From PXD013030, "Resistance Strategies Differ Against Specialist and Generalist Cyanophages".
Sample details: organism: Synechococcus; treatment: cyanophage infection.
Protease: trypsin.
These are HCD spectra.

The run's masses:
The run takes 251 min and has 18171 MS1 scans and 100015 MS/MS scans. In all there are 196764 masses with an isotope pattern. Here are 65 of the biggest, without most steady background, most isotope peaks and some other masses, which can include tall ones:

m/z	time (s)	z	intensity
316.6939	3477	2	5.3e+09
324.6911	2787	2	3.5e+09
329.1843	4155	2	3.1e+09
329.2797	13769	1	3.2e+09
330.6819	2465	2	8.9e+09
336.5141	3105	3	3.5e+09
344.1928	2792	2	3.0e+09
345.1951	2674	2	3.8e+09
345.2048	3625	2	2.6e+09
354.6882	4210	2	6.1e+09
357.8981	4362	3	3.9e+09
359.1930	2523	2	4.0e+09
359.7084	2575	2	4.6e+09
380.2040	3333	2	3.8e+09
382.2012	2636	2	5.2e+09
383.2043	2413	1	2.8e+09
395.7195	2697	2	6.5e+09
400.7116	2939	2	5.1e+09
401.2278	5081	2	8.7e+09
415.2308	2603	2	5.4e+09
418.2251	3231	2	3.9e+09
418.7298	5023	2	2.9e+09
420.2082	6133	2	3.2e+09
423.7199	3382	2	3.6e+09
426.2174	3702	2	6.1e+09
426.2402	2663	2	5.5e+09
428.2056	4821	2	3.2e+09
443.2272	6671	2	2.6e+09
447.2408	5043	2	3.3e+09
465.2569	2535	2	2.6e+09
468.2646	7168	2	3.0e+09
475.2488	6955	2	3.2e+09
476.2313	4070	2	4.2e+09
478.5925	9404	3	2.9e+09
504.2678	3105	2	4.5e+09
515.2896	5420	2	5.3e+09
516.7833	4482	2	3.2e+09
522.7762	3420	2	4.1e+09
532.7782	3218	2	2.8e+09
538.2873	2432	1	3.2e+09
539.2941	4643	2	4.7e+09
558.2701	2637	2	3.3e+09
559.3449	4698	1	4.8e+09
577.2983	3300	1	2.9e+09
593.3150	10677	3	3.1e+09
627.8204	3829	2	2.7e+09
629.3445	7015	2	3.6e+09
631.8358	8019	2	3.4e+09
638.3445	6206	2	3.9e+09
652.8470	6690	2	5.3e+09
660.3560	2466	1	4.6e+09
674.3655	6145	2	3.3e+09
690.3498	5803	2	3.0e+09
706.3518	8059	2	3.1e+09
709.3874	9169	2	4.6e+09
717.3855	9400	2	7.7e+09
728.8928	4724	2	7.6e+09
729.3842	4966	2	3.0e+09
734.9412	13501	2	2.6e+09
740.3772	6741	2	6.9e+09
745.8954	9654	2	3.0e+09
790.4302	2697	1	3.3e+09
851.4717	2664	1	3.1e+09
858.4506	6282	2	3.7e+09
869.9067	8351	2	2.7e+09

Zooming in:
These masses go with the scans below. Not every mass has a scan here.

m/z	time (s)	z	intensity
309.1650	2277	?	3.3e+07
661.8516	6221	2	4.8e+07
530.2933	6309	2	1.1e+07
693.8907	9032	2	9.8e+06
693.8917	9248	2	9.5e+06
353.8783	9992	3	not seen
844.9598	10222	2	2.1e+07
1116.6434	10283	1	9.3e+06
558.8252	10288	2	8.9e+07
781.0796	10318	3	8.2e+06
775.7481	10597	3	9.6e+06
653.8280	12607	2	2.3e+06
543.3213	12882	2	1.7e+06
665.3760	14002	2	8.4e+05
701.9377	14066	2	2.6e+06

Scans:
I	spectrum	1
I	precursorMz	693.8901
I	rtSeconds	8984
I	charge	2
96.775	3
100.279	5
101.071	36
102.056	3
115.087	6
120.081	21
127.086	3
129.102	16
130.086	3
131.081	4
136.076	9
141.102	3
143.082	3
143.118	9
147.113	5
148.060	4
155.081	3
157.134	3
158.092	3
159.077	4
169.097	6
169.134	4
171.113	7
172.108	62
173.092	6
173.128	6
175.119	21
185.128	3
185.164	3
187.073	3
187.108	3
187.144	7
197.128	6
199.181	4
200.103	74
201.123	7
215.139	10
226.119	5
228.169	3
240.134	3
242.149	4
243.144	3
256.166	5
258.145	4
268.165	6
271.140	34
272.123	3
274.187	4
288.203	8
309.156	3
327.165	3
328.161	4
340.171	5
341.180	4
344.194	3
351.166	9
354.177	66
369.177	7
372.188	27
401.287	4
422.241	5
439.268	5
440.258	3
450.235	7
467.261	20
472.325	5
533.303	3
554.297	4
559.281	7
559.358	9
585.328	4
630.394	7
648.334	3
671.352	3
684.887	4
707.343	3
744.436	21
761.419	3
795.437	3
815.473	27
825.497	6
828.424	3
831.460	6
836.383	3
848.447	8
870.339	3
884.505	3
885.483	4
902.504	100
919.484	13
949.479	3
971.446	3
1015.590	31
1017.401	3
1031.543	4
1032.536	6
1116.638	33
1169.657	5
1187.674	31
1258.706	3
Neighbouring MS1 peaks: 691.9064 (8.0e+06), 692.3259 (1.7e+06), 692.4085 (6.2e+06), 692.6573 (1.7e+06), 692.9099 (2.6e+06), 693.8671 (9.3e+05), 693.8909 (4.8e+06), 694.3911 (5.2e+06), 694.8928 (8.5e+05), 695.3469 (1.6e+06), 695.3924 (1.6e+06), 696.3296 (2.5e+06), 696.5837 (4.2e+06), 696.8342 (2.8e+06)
Explained peaks: a1 = 101.071 | internal AA-CO = 115.087 | internal SA-CO = 131.081 | internal AA = 143.082 | internal AT-H2O = 155.081 | internal AI-CO = 157.134 | y1-NH3 = 158.092 | internal SA = 159.077 | a2 = 172.108 | internal AT = 173.092 | internal IS-CO = 173.128 | y1 = 175.119 | internal AI = 185.128 | internal TI-CO = 187.144 | internal TI-H2O = 197.128 | b2 = 200.103 | internal IS = 201.123 | internal TI = 215.139 | a3 = 243.144 | b3 = 271.140 | y2 = 288.203 | a4 = 344.194 | b4-H2O = 354.177 | b4 = 372.188 | y3 = 401.287 | b5-H2O = 467.261 | y4 = 472.325 | b6-H2O = 554.297 | y5 = 559.358 | y6 = 630.394 | precursor-H2O++ = 684.887 | y7 = 744.436 | y8 = 815.473 | b9 = 828.424 | y9-NH3 = 885.483 | y9 = 902.504 | y10 = 1015.590 | y11 = 1116.638 | y12-H2O = 1169.657 | y12 = 1187.674 | y13 = 1258.706
Match: [+57.0215]-AAATISANASAIIR (very likely, 85%); alternatively something else (long shot, 15%)

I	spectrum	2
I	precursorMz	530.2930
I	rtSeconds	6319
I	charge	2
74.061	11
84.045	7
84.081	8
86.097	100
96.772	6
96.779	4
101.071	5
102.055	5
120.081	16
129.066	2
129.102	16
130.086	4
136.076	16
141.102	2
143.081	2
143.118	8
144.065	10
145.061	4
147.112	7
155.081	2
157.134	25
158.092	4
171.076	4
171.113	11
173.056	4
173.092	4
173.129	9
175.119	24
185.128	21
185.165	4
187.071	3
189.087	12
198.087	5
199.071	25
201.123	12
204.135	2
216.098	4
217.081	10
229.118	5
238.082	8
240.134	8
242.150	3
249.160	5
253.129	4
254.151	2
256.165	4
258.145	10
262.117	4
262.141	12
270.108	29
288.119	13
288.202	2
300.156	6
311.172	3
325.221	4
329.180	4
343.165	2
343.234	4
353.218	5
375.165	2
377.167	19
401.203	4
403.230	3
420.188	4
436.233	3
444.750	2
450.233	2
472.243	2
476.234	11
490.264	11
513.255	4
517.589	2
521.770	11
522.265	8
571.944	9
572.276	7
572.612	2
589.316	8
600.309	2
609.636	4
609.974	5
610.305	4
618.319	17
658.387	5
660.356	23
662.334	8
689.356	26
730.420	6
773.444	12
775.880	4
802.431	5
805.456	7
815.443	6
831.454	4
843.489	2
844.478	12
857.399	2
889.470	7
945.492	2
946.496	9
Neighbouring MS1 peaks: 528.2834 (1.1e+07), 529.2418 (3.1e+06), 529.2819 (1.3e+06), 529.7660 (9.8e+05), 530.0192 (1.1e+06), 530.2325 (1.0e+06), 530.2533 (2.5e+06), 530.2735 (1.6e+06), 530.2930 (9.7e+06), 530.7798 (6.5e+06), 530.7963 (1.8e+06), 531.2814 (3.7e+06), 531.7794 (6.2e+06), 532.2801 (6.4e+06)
Explained peaks: immonium Q-NH3 = 84.045 | immonium L/I = 86.097 | immonium Q = 101.071 | a2 = 143.118 | y1-NH3 = 158.092 | b2 = 171.113 | y1 = 175.119 | b3-H2O = 240.134 | b3 = 258.145 | internal QSL-H2O = 311.172 | internal QSL = 329.180 | b4-H2O = 353.218 | y3 = 403.230 | y8-H2O++ = 436.233 | y4 = 490.264 | y5-H2O = 600.309 | y5 = 618.319 | y6 = 689.356 | y8 = 889.470 | y9 = 946.496
Match: LGSLAQSLDR (near certain, 99%)

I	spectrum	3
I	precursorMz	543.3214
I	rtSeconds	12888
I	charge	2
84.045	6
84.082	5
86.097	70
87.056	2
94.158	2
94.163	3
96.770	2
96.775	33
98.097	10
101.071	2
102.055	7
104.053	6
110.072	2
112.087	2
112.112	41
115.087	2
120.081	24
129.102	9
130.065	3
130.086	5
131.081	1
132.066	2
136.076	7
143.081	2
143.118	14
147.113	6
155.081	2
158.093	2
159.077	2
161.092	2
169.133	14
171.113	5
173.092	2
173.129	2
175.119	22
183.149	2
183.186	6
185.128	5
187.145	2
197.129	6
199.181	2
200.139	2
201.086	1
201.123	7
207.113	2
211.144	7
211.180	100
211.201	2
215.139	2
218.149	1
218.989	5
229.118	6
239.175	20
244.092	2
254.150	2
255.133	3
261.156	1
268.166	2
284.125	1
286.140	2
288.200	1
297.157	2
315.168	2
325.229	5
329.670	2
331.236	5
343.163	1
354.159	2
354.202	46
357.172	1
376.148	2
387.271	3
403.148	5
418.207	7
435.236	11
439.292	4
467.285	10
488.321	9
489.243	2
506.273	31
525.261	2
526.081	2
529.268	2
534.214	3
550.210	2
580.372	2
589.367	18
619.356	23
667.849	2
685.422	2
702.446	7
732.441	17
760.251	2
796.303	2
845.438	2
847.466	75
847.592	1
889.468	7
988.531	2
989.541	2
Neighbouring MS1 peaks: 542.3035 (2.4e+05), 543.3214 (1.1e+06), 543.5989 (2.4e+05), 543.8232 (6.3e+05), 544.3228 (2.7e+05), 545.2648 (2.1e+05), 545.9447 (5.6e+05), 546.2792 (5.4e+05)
Explained peaks: immonium L/I = 86.097 | a1 = 98.097 | immonium R-NH3 = 112.087 | immonium Y = 136.076 | y1-NH3 = 158.093 | y1 = 175.119 | internal LA = 185.128 | internal ID-CO = 201.123 | a2 = 211.180 | internal ID = 229.118 | b2 = 239.175 | b3 = 354.202 | y3-NH3 = 418.207 | y3 = 435.236 | a4 = 439.292 | b4 = 467.285 | y4-NH3 = 489.243 | y4 = 506.273 | b5 = 580.372 | y5 = 619.356 | y6 = 732.441 | y7 = 847.466
Match: [+26.0157]-VIDLLAPYR (very likely, 85%); alternatively something else (long shot, 15%)

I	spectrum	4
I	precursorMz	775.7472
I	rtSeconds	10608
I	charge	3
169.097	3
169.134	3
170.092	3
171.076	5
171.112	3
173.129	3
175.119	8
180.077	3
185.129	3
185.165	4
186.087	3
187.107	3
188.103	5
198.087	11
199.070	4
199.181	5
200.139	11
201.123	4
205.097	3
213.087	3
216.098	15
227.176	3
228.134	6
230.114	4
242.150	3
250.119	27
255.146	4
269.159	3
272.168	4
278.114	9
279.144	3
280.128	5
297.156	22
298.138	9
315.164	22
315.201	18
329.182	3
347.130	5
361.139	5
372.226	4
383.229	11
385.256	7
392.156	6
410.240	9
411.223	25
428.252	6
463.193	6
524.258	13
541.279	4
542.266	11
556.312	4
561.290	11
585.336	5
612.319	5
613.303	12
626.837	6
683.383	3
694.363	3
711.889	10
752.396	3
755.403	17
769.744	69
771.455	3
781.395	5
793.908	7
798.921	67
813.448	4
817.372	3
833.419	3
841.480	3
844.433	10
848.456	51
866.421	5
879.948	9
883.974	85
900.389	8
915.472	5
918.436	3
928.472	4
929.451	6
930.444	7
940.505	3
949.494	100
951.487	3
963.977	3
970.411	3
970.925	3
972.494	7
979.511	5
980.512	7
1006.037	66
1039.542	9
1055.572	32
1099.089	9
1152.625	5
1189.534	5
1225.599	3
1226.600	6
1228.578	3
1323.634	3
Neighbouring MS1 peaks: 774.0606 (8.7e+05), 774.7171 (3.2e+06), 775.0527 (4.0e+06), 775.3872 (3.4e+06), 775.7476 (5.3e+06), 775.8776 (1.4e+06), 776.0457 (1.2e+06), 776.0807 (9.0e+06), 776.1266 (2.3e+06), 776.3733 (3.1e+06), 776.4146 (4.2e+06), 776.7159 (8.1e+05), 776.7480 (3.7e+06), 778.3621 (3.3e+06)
Explained peaks: internal SV-H2O = 169.097 | internal AV = 171.112 | y1 = 175.119 | internal SV = 187.107 | a2 = 188.103 | b2-H2O = 198.087 | b2-NH3 = 199.070 | b2 = 216.098 | internal GLG = 228.134 | y2-NH3 = 255.146 | b3-H2O = 297.156 | b3-NH3 = 298.138 | b3 = 315.164 | y3 = 385.256 | b4-H2O = 410.240 | b4-NH3 = 411.223 | b4 = 428.252 | b5-H2O = 541.279 | b5-NH3 = 542.266 | y5 = 585.336 | b6-H2O = 612.319 | b6-NH3 = 613.303 | y11++ = 626.837 | y12++ = 683.383 | y13++ = 711.889 | y14++ = 755.403 | precursor-H2O+++ = 769.744 | y15++ = 798.921 | y7 = 813.448 | y16++ = 848.456 | y17++ = 883.974 | y18++ = 949.494 | y19++ = 1006.037 | y9 = 1039.542 | y20++ = 1055.572 | y21++ = 1099.089
Match: QSVIMAVSSGLGRPEVEAELPR (near certain, 99%)

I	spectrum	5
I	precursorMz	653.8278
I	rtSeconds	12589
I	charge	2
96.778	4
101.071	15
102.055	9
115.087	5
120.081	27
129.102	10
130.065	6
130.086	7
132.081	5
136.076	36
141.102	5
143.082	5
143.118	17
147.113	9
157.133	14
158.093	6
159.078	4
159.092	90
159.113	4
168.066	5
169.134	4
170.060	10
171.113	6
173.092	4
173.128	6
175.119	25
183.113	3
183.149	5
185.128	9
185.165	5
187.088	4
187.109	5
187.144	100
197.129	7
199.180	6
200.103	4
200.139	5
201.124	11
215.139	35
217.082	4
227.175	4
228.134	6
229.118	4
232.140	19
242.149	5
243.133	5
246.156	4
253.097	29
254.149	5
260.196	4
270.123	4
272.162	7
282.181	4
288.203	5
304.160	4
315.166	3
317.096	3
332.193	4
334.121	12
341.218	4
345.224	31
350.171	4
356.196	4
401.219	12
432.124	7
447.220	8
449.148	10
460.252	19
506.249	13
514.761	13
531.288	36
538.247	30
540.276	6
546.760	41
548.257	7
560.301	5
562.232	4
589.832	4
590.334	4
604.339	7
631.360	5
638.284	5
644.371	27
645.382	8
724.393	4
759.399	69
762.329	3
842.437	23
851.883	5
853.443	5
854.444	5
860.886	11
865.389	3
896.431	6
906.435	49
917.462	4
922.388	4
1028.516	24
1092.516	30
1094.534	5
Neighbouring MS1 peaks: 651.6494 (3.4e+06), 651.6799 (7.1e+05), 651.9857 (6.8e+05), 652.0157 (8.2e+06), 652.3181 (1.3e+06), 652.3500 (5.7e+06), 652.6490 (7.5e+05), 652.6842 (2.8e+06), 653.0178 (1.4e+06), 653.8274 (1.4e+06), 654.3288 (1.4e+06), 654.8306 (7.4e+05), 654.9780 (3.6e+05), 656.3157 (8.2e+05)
Explained peaks: internal LG-CO = 143.118 | internal LA-CO = 157.133 | y1-NH3 = 158.093 | immonium W = 159.092 | internal LG = 171.113 | y1 = 175.119 | internal LA = 185.128 | a2 = 187.144 | b2-H2O = 197.129 | internal DL-CO = 201.124 | b2 = 215.139 | internal DL = 229.118 | y2 = 232.140 | internal WM[+15.9949] = 334.121 | y3 = 345.224 | b3 = 401.219 | internal WM[+15.9949]D = 449.148 | y4 = 460.252 | y9-CH4SO++ = 514.761 | y5 = 531.288 | y9-NH3++ = 538.247 | y9++ = 546.760 | b4 = 548.257 | internal LWM[+15.9949]D = 562.232 | y6 = 644.371 | y7 = 759.399 | y8-CH4SO = 842.437 | y8 = 906.435 | y9-CH4SO = 1028.516 | y9 = 1092.516
Match: TLWM[+15.9949]DLADLGR (near certain, 99%)

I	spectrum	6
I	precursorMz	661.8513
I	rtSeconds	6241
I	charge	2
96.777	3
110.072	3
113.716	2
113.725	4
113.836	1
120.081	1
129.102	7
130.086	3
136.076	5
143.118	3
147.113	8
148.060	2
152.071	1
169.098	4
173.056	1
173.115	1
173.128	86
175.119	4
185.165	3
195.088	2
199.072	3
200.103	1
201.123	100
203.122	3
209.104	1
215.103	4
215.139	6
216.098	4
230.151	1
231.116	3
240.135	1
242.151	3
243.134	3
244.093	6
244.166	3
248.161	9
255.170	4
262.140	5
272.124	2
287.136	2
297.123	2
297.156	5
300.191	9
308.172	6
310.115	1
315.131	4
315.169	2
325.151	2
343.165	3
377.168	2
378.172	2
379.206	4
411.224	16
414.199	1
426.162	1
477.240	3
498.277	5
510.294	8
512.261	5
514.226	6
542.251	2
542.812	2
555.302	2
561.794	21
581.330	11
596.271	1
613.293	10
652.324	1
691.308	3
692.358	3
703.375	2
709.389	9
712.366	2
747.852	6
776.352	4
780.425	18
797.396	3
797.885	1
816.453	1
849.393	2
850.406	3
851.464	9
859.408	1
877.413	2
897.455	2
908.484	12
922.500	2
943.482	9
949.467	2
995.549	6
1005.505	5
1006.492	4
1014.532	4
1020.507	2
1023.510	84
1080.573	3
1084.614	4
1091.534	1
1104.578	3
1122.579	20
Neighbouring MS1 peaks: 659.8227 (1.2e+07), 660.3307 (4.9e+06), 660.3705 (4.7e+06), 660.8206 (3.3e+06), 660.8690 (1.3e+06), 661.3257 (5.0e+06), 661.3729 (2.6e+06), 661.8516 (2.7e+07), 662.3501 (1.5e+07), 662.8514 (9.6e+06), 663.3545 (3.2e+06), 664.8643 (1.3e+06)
Explained peaks: none made
Match: none found

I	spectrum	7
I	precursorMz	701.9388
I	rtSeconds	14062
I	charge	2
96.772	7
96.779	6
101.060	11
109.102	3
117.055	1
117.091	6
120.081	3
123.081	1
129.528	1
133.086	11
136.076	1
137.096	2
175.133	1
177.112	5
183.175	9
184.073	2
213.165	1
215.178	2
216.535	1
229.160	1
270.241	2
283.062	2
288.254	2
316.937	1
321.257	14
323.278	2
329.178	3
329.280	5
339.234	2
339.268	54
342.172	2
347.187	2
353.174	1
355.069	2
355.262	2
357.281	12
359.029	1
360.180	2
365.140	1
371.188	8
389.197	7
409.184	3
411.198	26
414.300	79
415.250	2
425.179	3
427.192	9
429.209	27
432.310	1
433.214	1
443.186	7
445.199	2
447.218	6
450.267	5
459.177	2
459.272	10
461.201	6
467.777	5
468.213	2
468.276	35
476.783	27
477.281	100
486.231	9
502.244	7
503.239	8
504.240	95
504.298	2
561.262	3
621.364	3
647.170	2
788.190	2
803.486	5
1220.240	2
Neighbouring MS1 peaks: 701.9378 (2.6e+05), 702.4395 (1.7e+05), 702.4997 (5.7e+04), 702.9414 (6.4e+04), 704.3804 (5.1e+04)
Explained peaks: none made
Match: not identified

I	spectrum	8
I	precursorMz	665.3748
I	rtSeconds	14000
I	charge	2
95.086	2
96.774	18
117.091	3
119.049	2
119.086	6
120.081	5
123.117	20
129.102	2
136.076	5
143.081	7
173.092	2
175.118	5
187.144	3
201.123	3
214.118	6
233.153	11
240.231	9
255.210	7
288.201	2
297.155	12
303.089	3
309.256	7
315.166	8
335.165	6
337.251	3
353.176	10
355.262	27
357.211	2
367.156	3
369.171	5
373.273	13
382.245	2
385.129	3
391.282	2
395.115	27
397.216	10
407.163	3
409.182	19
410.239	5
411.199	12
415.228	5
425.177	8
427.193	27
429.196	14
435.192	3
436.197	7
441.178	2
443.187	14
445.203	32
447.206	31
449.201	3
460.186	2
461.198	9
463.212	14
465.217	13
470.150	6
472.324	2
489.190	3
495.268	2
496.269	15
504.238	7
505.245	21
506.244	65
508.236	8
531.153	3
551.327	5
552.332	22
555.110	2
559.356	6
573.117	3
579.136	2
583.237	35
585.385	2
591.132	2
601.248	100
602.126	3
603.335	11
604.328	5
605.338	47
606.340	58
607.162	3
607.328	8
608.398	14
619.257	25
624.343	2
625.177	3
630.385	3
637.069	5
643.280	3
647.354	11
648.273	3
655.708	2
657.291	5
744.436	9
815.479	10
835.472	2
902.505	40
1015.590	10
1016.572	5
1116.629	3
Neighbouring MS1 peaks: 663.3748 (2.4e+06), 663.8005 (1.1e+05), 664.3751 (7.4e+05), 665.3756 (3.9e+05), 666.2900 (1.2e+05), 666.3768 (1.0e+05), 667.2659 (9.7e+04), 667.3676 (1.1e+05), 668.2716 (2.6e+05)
Relative to scan 1, the neutral mass is about 57.03 Da lighter. The peaks in common include that scan's y2, y4, y5, y7, y8, y9, y10 and y11. Moved by the same mass: scan 1's b4 to 315.166.
Explained peaks: b2 = 143.081 | y1 = 175.118 | b3 = 214.118 | y2 = 288.201 | b4-H2O = 297.155 | b4 = 315.166 | b5-H2O = 410.239 | y4 = 472.324 | y5 = 559.356 | y7 = 744.436 | y8 = 815.479 | y9 = 902.505 | y10 = 1015.590 | y11 = 1116.629
Match: AAATISANASAIIR (very likely, 90%)

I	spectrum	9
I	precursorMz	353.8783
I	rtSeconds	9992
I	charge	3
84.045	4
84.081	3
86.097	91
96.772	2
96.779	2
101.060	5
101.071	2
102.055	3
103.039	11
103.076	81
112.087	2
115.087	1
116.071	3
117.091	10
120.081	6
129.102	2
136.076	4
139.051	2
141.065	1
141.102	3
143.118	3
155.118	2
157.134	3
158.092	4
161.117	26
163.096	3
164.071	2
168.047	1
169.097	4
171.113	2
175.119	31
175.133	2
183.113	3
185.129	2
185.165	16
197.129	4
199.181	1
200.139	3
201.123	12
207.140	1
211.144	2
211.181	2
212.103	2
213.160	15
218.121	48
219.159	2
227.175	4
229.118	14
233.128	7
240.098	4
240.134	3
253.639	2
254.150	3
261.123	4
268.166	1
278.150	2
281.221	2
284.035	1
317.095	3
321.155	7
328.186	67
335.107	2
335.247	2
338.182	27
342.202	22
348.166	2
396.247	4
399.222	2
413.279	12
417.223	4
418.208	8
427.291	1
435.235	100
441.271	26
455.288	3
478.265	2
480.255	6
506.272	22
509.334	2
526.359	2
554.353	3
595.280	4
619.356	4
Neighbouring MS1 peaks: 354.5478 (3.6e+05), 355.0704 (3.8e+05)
Relative to scan 3, this peptide measures about 26.02 Da lighter. Recurring here: that scan's y1, y3, y4 and y5. Moved by the same mass: that scan's b2 to 213.160, b3 to 328.186, b4 to 441.271, b5 to 554.353.
Explained peaks: immonium L/I = 86.097 | immonium R-NH3 = 112.087 | immonium Y = 136.076 | internal AP-CO = 141.102 | internal LA-CO = 157.134 | y1-NH3 = 158.092 | internal AP = 169.097 | y1 = 175.119 | internal LA = 185.129 | a2 = 185.165 | internal LL-CO = 199.181 | internal ID-CO = 201.123 | b2 = 213.160 | y3++ = 218.121 | internal LL = 227.175 | internal ID = 229.118 | internal PY-CO = 233.128 | y4++ = 253.639 | internal PY = 261.123 | y2-NH3 = 321.155 | b3 = 328.186 | y2 = 338.182 | internal IDL = 342.202 | y3-H2O = 417.223 | y3-NH3 = 418.208 | y3 = 435.235 | b4 = 441.271 | internal IDLL = 455.288 | y4 = 506.272 | a5 = 526.359 | b5 = 554.353 | y5 = 619.356
Match: VIDLLAPYR (near certain, 99%)

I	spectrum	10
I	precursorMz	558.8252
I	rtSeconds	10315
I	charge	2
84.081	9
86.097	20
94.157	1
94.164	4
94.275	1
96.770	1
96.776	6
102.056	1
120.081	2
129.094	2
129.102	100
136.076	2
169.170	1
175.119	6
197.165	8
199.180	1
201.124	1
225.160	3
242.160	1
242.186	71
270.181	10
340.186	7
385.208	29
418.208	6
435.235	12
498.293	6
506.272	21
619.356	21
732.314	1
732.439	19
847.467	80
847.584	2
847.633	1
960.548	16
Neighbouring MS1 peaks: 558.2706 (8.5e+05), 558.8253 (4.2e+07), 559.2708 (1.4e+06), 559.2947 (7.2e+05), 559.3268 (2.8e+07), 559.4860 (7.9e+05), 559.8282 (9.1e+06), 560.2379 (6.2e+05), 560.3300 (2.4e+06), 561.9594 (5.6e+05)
Relative to scan 9, the neutral mass is about 57.02 Da heavier. The peaks in common include scan 9's y1, y3, y4 and y5. Moved by the same mass: scan 9's b2 to 270.181, b3 to 385.208, b4 to 498.293.
Explained peaks: immonium L/I = 86.097 | a1 = 129.102 | immonium Y = 136.076 | y1 = 175.119 | a2 = 242.186 | b2 = 270.181 | b3 = 385.208 | y3-NH3 = 418.208 | y3 = 435.235 | b4 = 498.293 | y4 = 506.272 | y5 = 619.356 | y6 = 732.439 | y7 = 847.467 | y8 = 960.548
Match: [+57.0215]-VIDLLAPYR (very likely, 85%); alternatively something else (long shot, 15%)

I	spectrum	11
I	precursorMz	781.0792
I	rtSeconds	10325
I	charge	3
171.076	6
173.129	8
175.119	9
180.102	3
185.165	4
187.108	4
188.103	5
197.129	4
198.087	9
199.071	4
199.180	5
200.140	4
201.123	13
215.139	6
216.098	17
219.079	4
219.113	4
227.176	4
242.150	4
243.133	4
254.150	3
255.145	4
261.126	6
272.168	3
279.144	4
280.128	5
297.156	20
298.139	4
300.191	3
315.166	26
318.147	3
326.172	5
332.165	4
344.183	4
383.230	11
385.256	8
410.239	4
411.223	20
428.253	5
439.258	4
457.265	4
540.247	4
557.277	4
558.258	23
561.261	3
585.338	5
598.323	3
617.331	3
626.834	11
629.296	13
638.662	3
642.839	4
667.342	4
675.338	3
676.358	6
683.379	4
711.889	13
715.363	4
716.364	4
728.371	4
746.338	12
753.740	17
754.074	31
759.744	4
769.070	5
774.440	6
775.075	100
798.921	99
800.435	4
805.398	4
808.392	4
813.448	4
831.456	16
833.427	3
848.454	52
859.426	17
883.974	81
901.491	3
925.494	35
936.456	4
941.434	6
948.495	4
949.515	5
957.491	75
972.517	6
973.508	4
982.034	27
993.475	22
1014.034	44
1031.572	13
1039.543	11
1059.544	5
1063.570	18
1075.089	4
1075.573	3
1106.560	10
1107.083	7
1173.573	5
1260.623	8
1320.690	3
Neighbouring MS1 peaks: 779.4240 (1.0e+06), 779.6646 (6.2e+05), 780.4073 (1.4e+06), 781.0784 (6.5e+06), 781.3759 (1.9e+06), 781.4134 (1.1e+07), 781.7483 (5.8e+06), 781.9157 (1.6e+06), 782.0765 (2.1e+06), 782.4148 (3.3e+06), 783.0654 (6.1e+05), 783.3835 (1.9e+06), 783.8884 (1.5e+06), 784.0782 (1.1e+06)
Against scan 4, this peptide measures about 16.00 Da heavier. Shared peaks include scan 4's y7, y9, y11++, y12++, y13++, y15++, y16++ and y17++. Shifted by that mass, divided by the ion's charge: scan 4's y18++ to 957.491, y19++ to 1014.034, y20++ to 1063.570, y21++ to 1107.083.
Explained peaks: y1 = 175.119 | internal SV = 187.108 | a2 = 188.103 | b2-H2O = 198.087 | b2-NH3 = 199.071 | internal EL-CO = 215.139 | b2 = 216.098 | internal M[+15.9949]A = 219.079 | internal EL = 243.133 | y2-NH3 = 255.145 | internal IM[+15.9949] = 261.126 | b3-H2O = 297.156 | b3-NH3 = 298.139 | internal SVI = 300.191 | b3 = 315.166 | internal M[+15.9949]AV = 318.147 | internal PEV = 326.172 | internal IM[+15.9949]A = 332.165 | y3 = 385.256 | b4-H2O = 410.239 | b4-NH3 = 411.223 | b4 = 428.253 | b5-H2O = 557.277 | b5-NH3 = 558.258 | y5 = 585.338 | y10++ = 598.323 | y11++ = 626.834 | b6-NH3 = 629.296 | b13-H2O++ = 642.839 | y19+++ = 676.358 | y12++ = 683.379 | y13++ = 711.889 | b7-NH3 = 728.371 | precursor-CH4SO+++ = 759.744 | precursor-H2O+++ = 775.075 | y15++ = 798.921 | y7 = 813.448 | y16++ = 848.454 | y17++ = 883.974 | y18-CH4SO++ = 925.494 | y18-H2O++ = 948.495 | y18++ = 957.491 | y19-CH4SO++ = 982.034 | y19++ = 1014.034 | y20-CH4SO++ = 1031.572 | y9 = 1039.543 | y20++ = 1063.570 | y21-CH4SO++ = 1075.089 | y21++ = 1107.083
Match: QSVIM[+15.9949]AVSSGLGRPEVEAELPR (near certain, 99%)

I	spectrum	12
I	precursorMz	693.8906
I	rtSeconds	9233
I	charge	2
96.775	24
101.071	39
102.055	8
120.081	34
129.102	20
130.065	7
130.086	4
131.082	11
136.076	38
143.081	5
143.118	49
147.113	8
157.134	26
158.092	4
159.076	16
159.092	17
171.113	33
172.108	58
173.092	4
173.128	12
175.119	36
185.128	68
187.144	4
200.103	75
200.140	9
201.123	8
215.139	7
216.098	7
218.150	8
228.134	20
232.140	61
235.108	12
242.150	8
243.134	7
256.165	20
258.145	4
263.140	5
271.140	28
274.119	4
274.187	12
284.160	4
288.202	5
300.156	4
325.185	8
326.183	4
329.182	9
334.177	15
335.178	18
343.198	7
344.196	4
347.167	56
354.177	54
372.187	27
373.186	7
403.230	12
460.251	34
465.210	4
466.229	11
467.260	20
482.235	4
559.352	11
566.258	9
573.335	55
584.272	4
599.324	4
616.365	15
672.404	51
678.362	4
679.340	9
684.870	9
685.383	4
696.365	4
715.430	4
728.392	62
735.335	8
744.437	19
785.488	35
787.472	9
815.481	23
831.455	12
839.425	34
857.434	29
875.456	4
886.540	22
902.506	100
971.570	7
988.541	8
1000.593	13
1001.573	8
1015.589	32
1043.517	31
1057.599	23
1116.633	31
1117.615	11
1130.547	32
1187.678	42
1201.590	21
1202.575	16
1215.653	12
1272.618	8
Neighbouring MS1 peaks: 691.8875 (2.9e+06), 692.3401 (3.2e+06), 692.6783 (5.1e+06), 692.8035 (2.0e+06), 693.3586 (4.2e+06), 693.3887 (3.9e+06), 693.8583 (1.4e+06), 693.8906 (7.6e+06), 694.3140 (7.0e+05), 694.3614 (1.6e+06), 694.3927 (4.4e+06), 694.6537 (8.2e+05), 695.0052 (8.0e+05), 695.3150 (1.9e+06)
Same precursor as scan 1, but 4 min later. The peaks in common include scan 1's y2, y5, y7, y8, y9, y10, y11 and y12.
Explained peaks: a1 = 101.071 | y1-NH3 = 158.092 | a2 = 172.108 | y1 = 175.119 | b2 = 200.103 | b3 = 271.140 | y2 = 288.202 | internal ASAI = 343.198 | a4 = 344.196 | b4-H2O = 354.177 | b4 = 372.187 | b5-H2O = 467.260 | y5 = 559.352 | y7 = 744.437 | y8 = 815.481 | y9 = 902.506 | y10 = 1015.589 | y11 = 1116.633 | y12 = 1187.678
Match: [+57.0215]-AAATISANASAIIR (likely, 70%); alternatively something else (long shot, 30%)

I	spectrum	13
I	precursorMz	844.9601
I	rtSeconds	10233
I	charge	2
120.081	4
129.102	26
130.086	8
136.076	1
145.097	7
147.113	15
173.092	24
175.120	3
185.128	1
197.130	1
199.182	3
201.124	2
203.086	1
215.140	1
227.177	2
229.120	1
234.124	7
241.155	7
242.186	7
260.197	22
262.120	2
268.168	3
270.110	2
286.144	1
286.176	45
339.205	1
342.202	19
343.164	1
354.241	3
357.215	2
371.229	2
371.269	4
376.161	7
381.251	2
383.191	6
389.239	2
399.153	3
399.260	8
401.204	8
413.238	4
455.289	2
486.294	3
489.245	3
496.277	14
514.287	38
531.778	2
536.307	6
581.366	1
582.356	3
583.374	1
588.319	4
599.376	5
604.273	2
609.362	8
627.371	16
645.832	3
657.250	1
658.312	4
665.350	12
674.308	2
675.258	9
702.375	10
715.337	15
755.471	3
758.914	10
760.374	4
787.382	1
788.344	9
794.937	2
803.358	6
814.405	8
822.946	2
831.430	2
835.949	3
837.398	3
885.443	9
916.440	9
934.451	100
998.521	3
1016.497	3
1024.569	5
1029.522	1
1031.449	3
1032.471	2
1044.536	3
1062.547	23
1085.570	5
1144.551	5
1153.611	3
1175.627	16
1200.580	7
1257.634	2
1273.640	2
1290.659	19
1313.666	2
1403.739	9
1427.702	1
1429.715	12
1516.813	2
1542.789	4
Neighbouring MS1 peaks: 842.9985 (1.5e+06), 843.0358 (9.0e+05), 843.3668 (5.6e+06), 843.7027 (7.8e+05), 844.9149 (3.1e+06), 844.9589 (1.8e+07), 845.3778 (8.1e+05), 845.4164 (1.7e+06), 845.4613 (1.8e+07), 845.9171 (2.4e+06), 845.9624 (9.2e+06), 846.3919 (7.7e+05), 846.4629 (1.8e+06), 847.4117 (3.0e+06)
Explained peaks: immonium F = 120.081 | y1-H2O = 129.102 | y1-NH3 = 130.086 | a2 = 145.097 | y1 = 147.113 | b2 = 173.092 | internal AL = 185.128 | internal LL-CO = 199.182 | internal LD-CO = 201.124 | internal LL = 227.177 | internal LD = 229.120 | y2-H2O = 242.186 | y2 = 260.197 | b3-H2O = 268.168 | internal PGD = 270.110 | b3 = 286.176 | internal LLD = 342.202 | internal DLK = 357.215 | y3-H2O = 371.229 | b4-H2O = 381.251 | y3 = 389.239 | internal PGDE = 399.153 | b4 = 399.260 | internal ALLD = 413.238 | internal LLDL = 455.289 | a5 = 486.294 | b5-H2O = 496.277 | b5 = 514.287 | y9++ = 531.778 | y4 = 536.307 | y10++ = 588.319 | a6 = 599.376 | b6-H2O = 609.362 | b6 = 627.371 | y11++ = 645.832 | y5 = 665.350 | internal PGDEFE = 675.258 | y12++ = 702.375 | b7 = 755.471 | y13++ = 758.914 | precursor-H2O++ = 835.949 | y7 = 837.398 | y8-H2O = 916.440 | y8 = 934.451 | b10 = 1024.569 | y9-H2O = 1044.536 | y9 = 1062.547 | b11 = 1153.611 | y10 = 1175.627 | y11-NH3 = 1273.640 | y11 = 1290.659 | y12 = 1403.739 | b13 = 1429.715 | y13 = 1516.813
Match: TALLDLKPGDEFEIK (near certain, 99%)

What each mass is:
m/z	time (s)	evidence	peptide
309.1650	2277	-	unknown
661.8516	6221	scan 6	unknown
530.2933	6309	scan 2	LGSLAQSLDR
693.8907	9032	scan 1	[+57.0215]-AAATISANASAIIR
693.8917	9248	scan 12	[+57.0215]-AAATISANASAIIR (uncertain)
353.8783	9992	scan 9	VIDLLAPYR
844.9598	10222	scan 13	TALLDLKPGDEFEIK
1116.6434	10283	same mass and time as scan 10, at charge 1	[+57.0215]-VIDLLAPYR
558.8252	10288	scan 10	[+57.0215]-VIDLLAPYR
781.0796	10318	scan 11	QSVIM[+15.9949]AVSSGLGRPEVEAELPR
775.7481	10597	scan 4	QSVIMAVSSGLGRPEVEAELPR
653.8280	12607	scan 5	TLWM[+15.9949]DLADLGR
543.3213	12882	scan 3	[+26.0157]-VIDLLAPYR
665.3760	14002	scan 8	AAATISANASAIIR
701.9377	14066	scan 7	unknown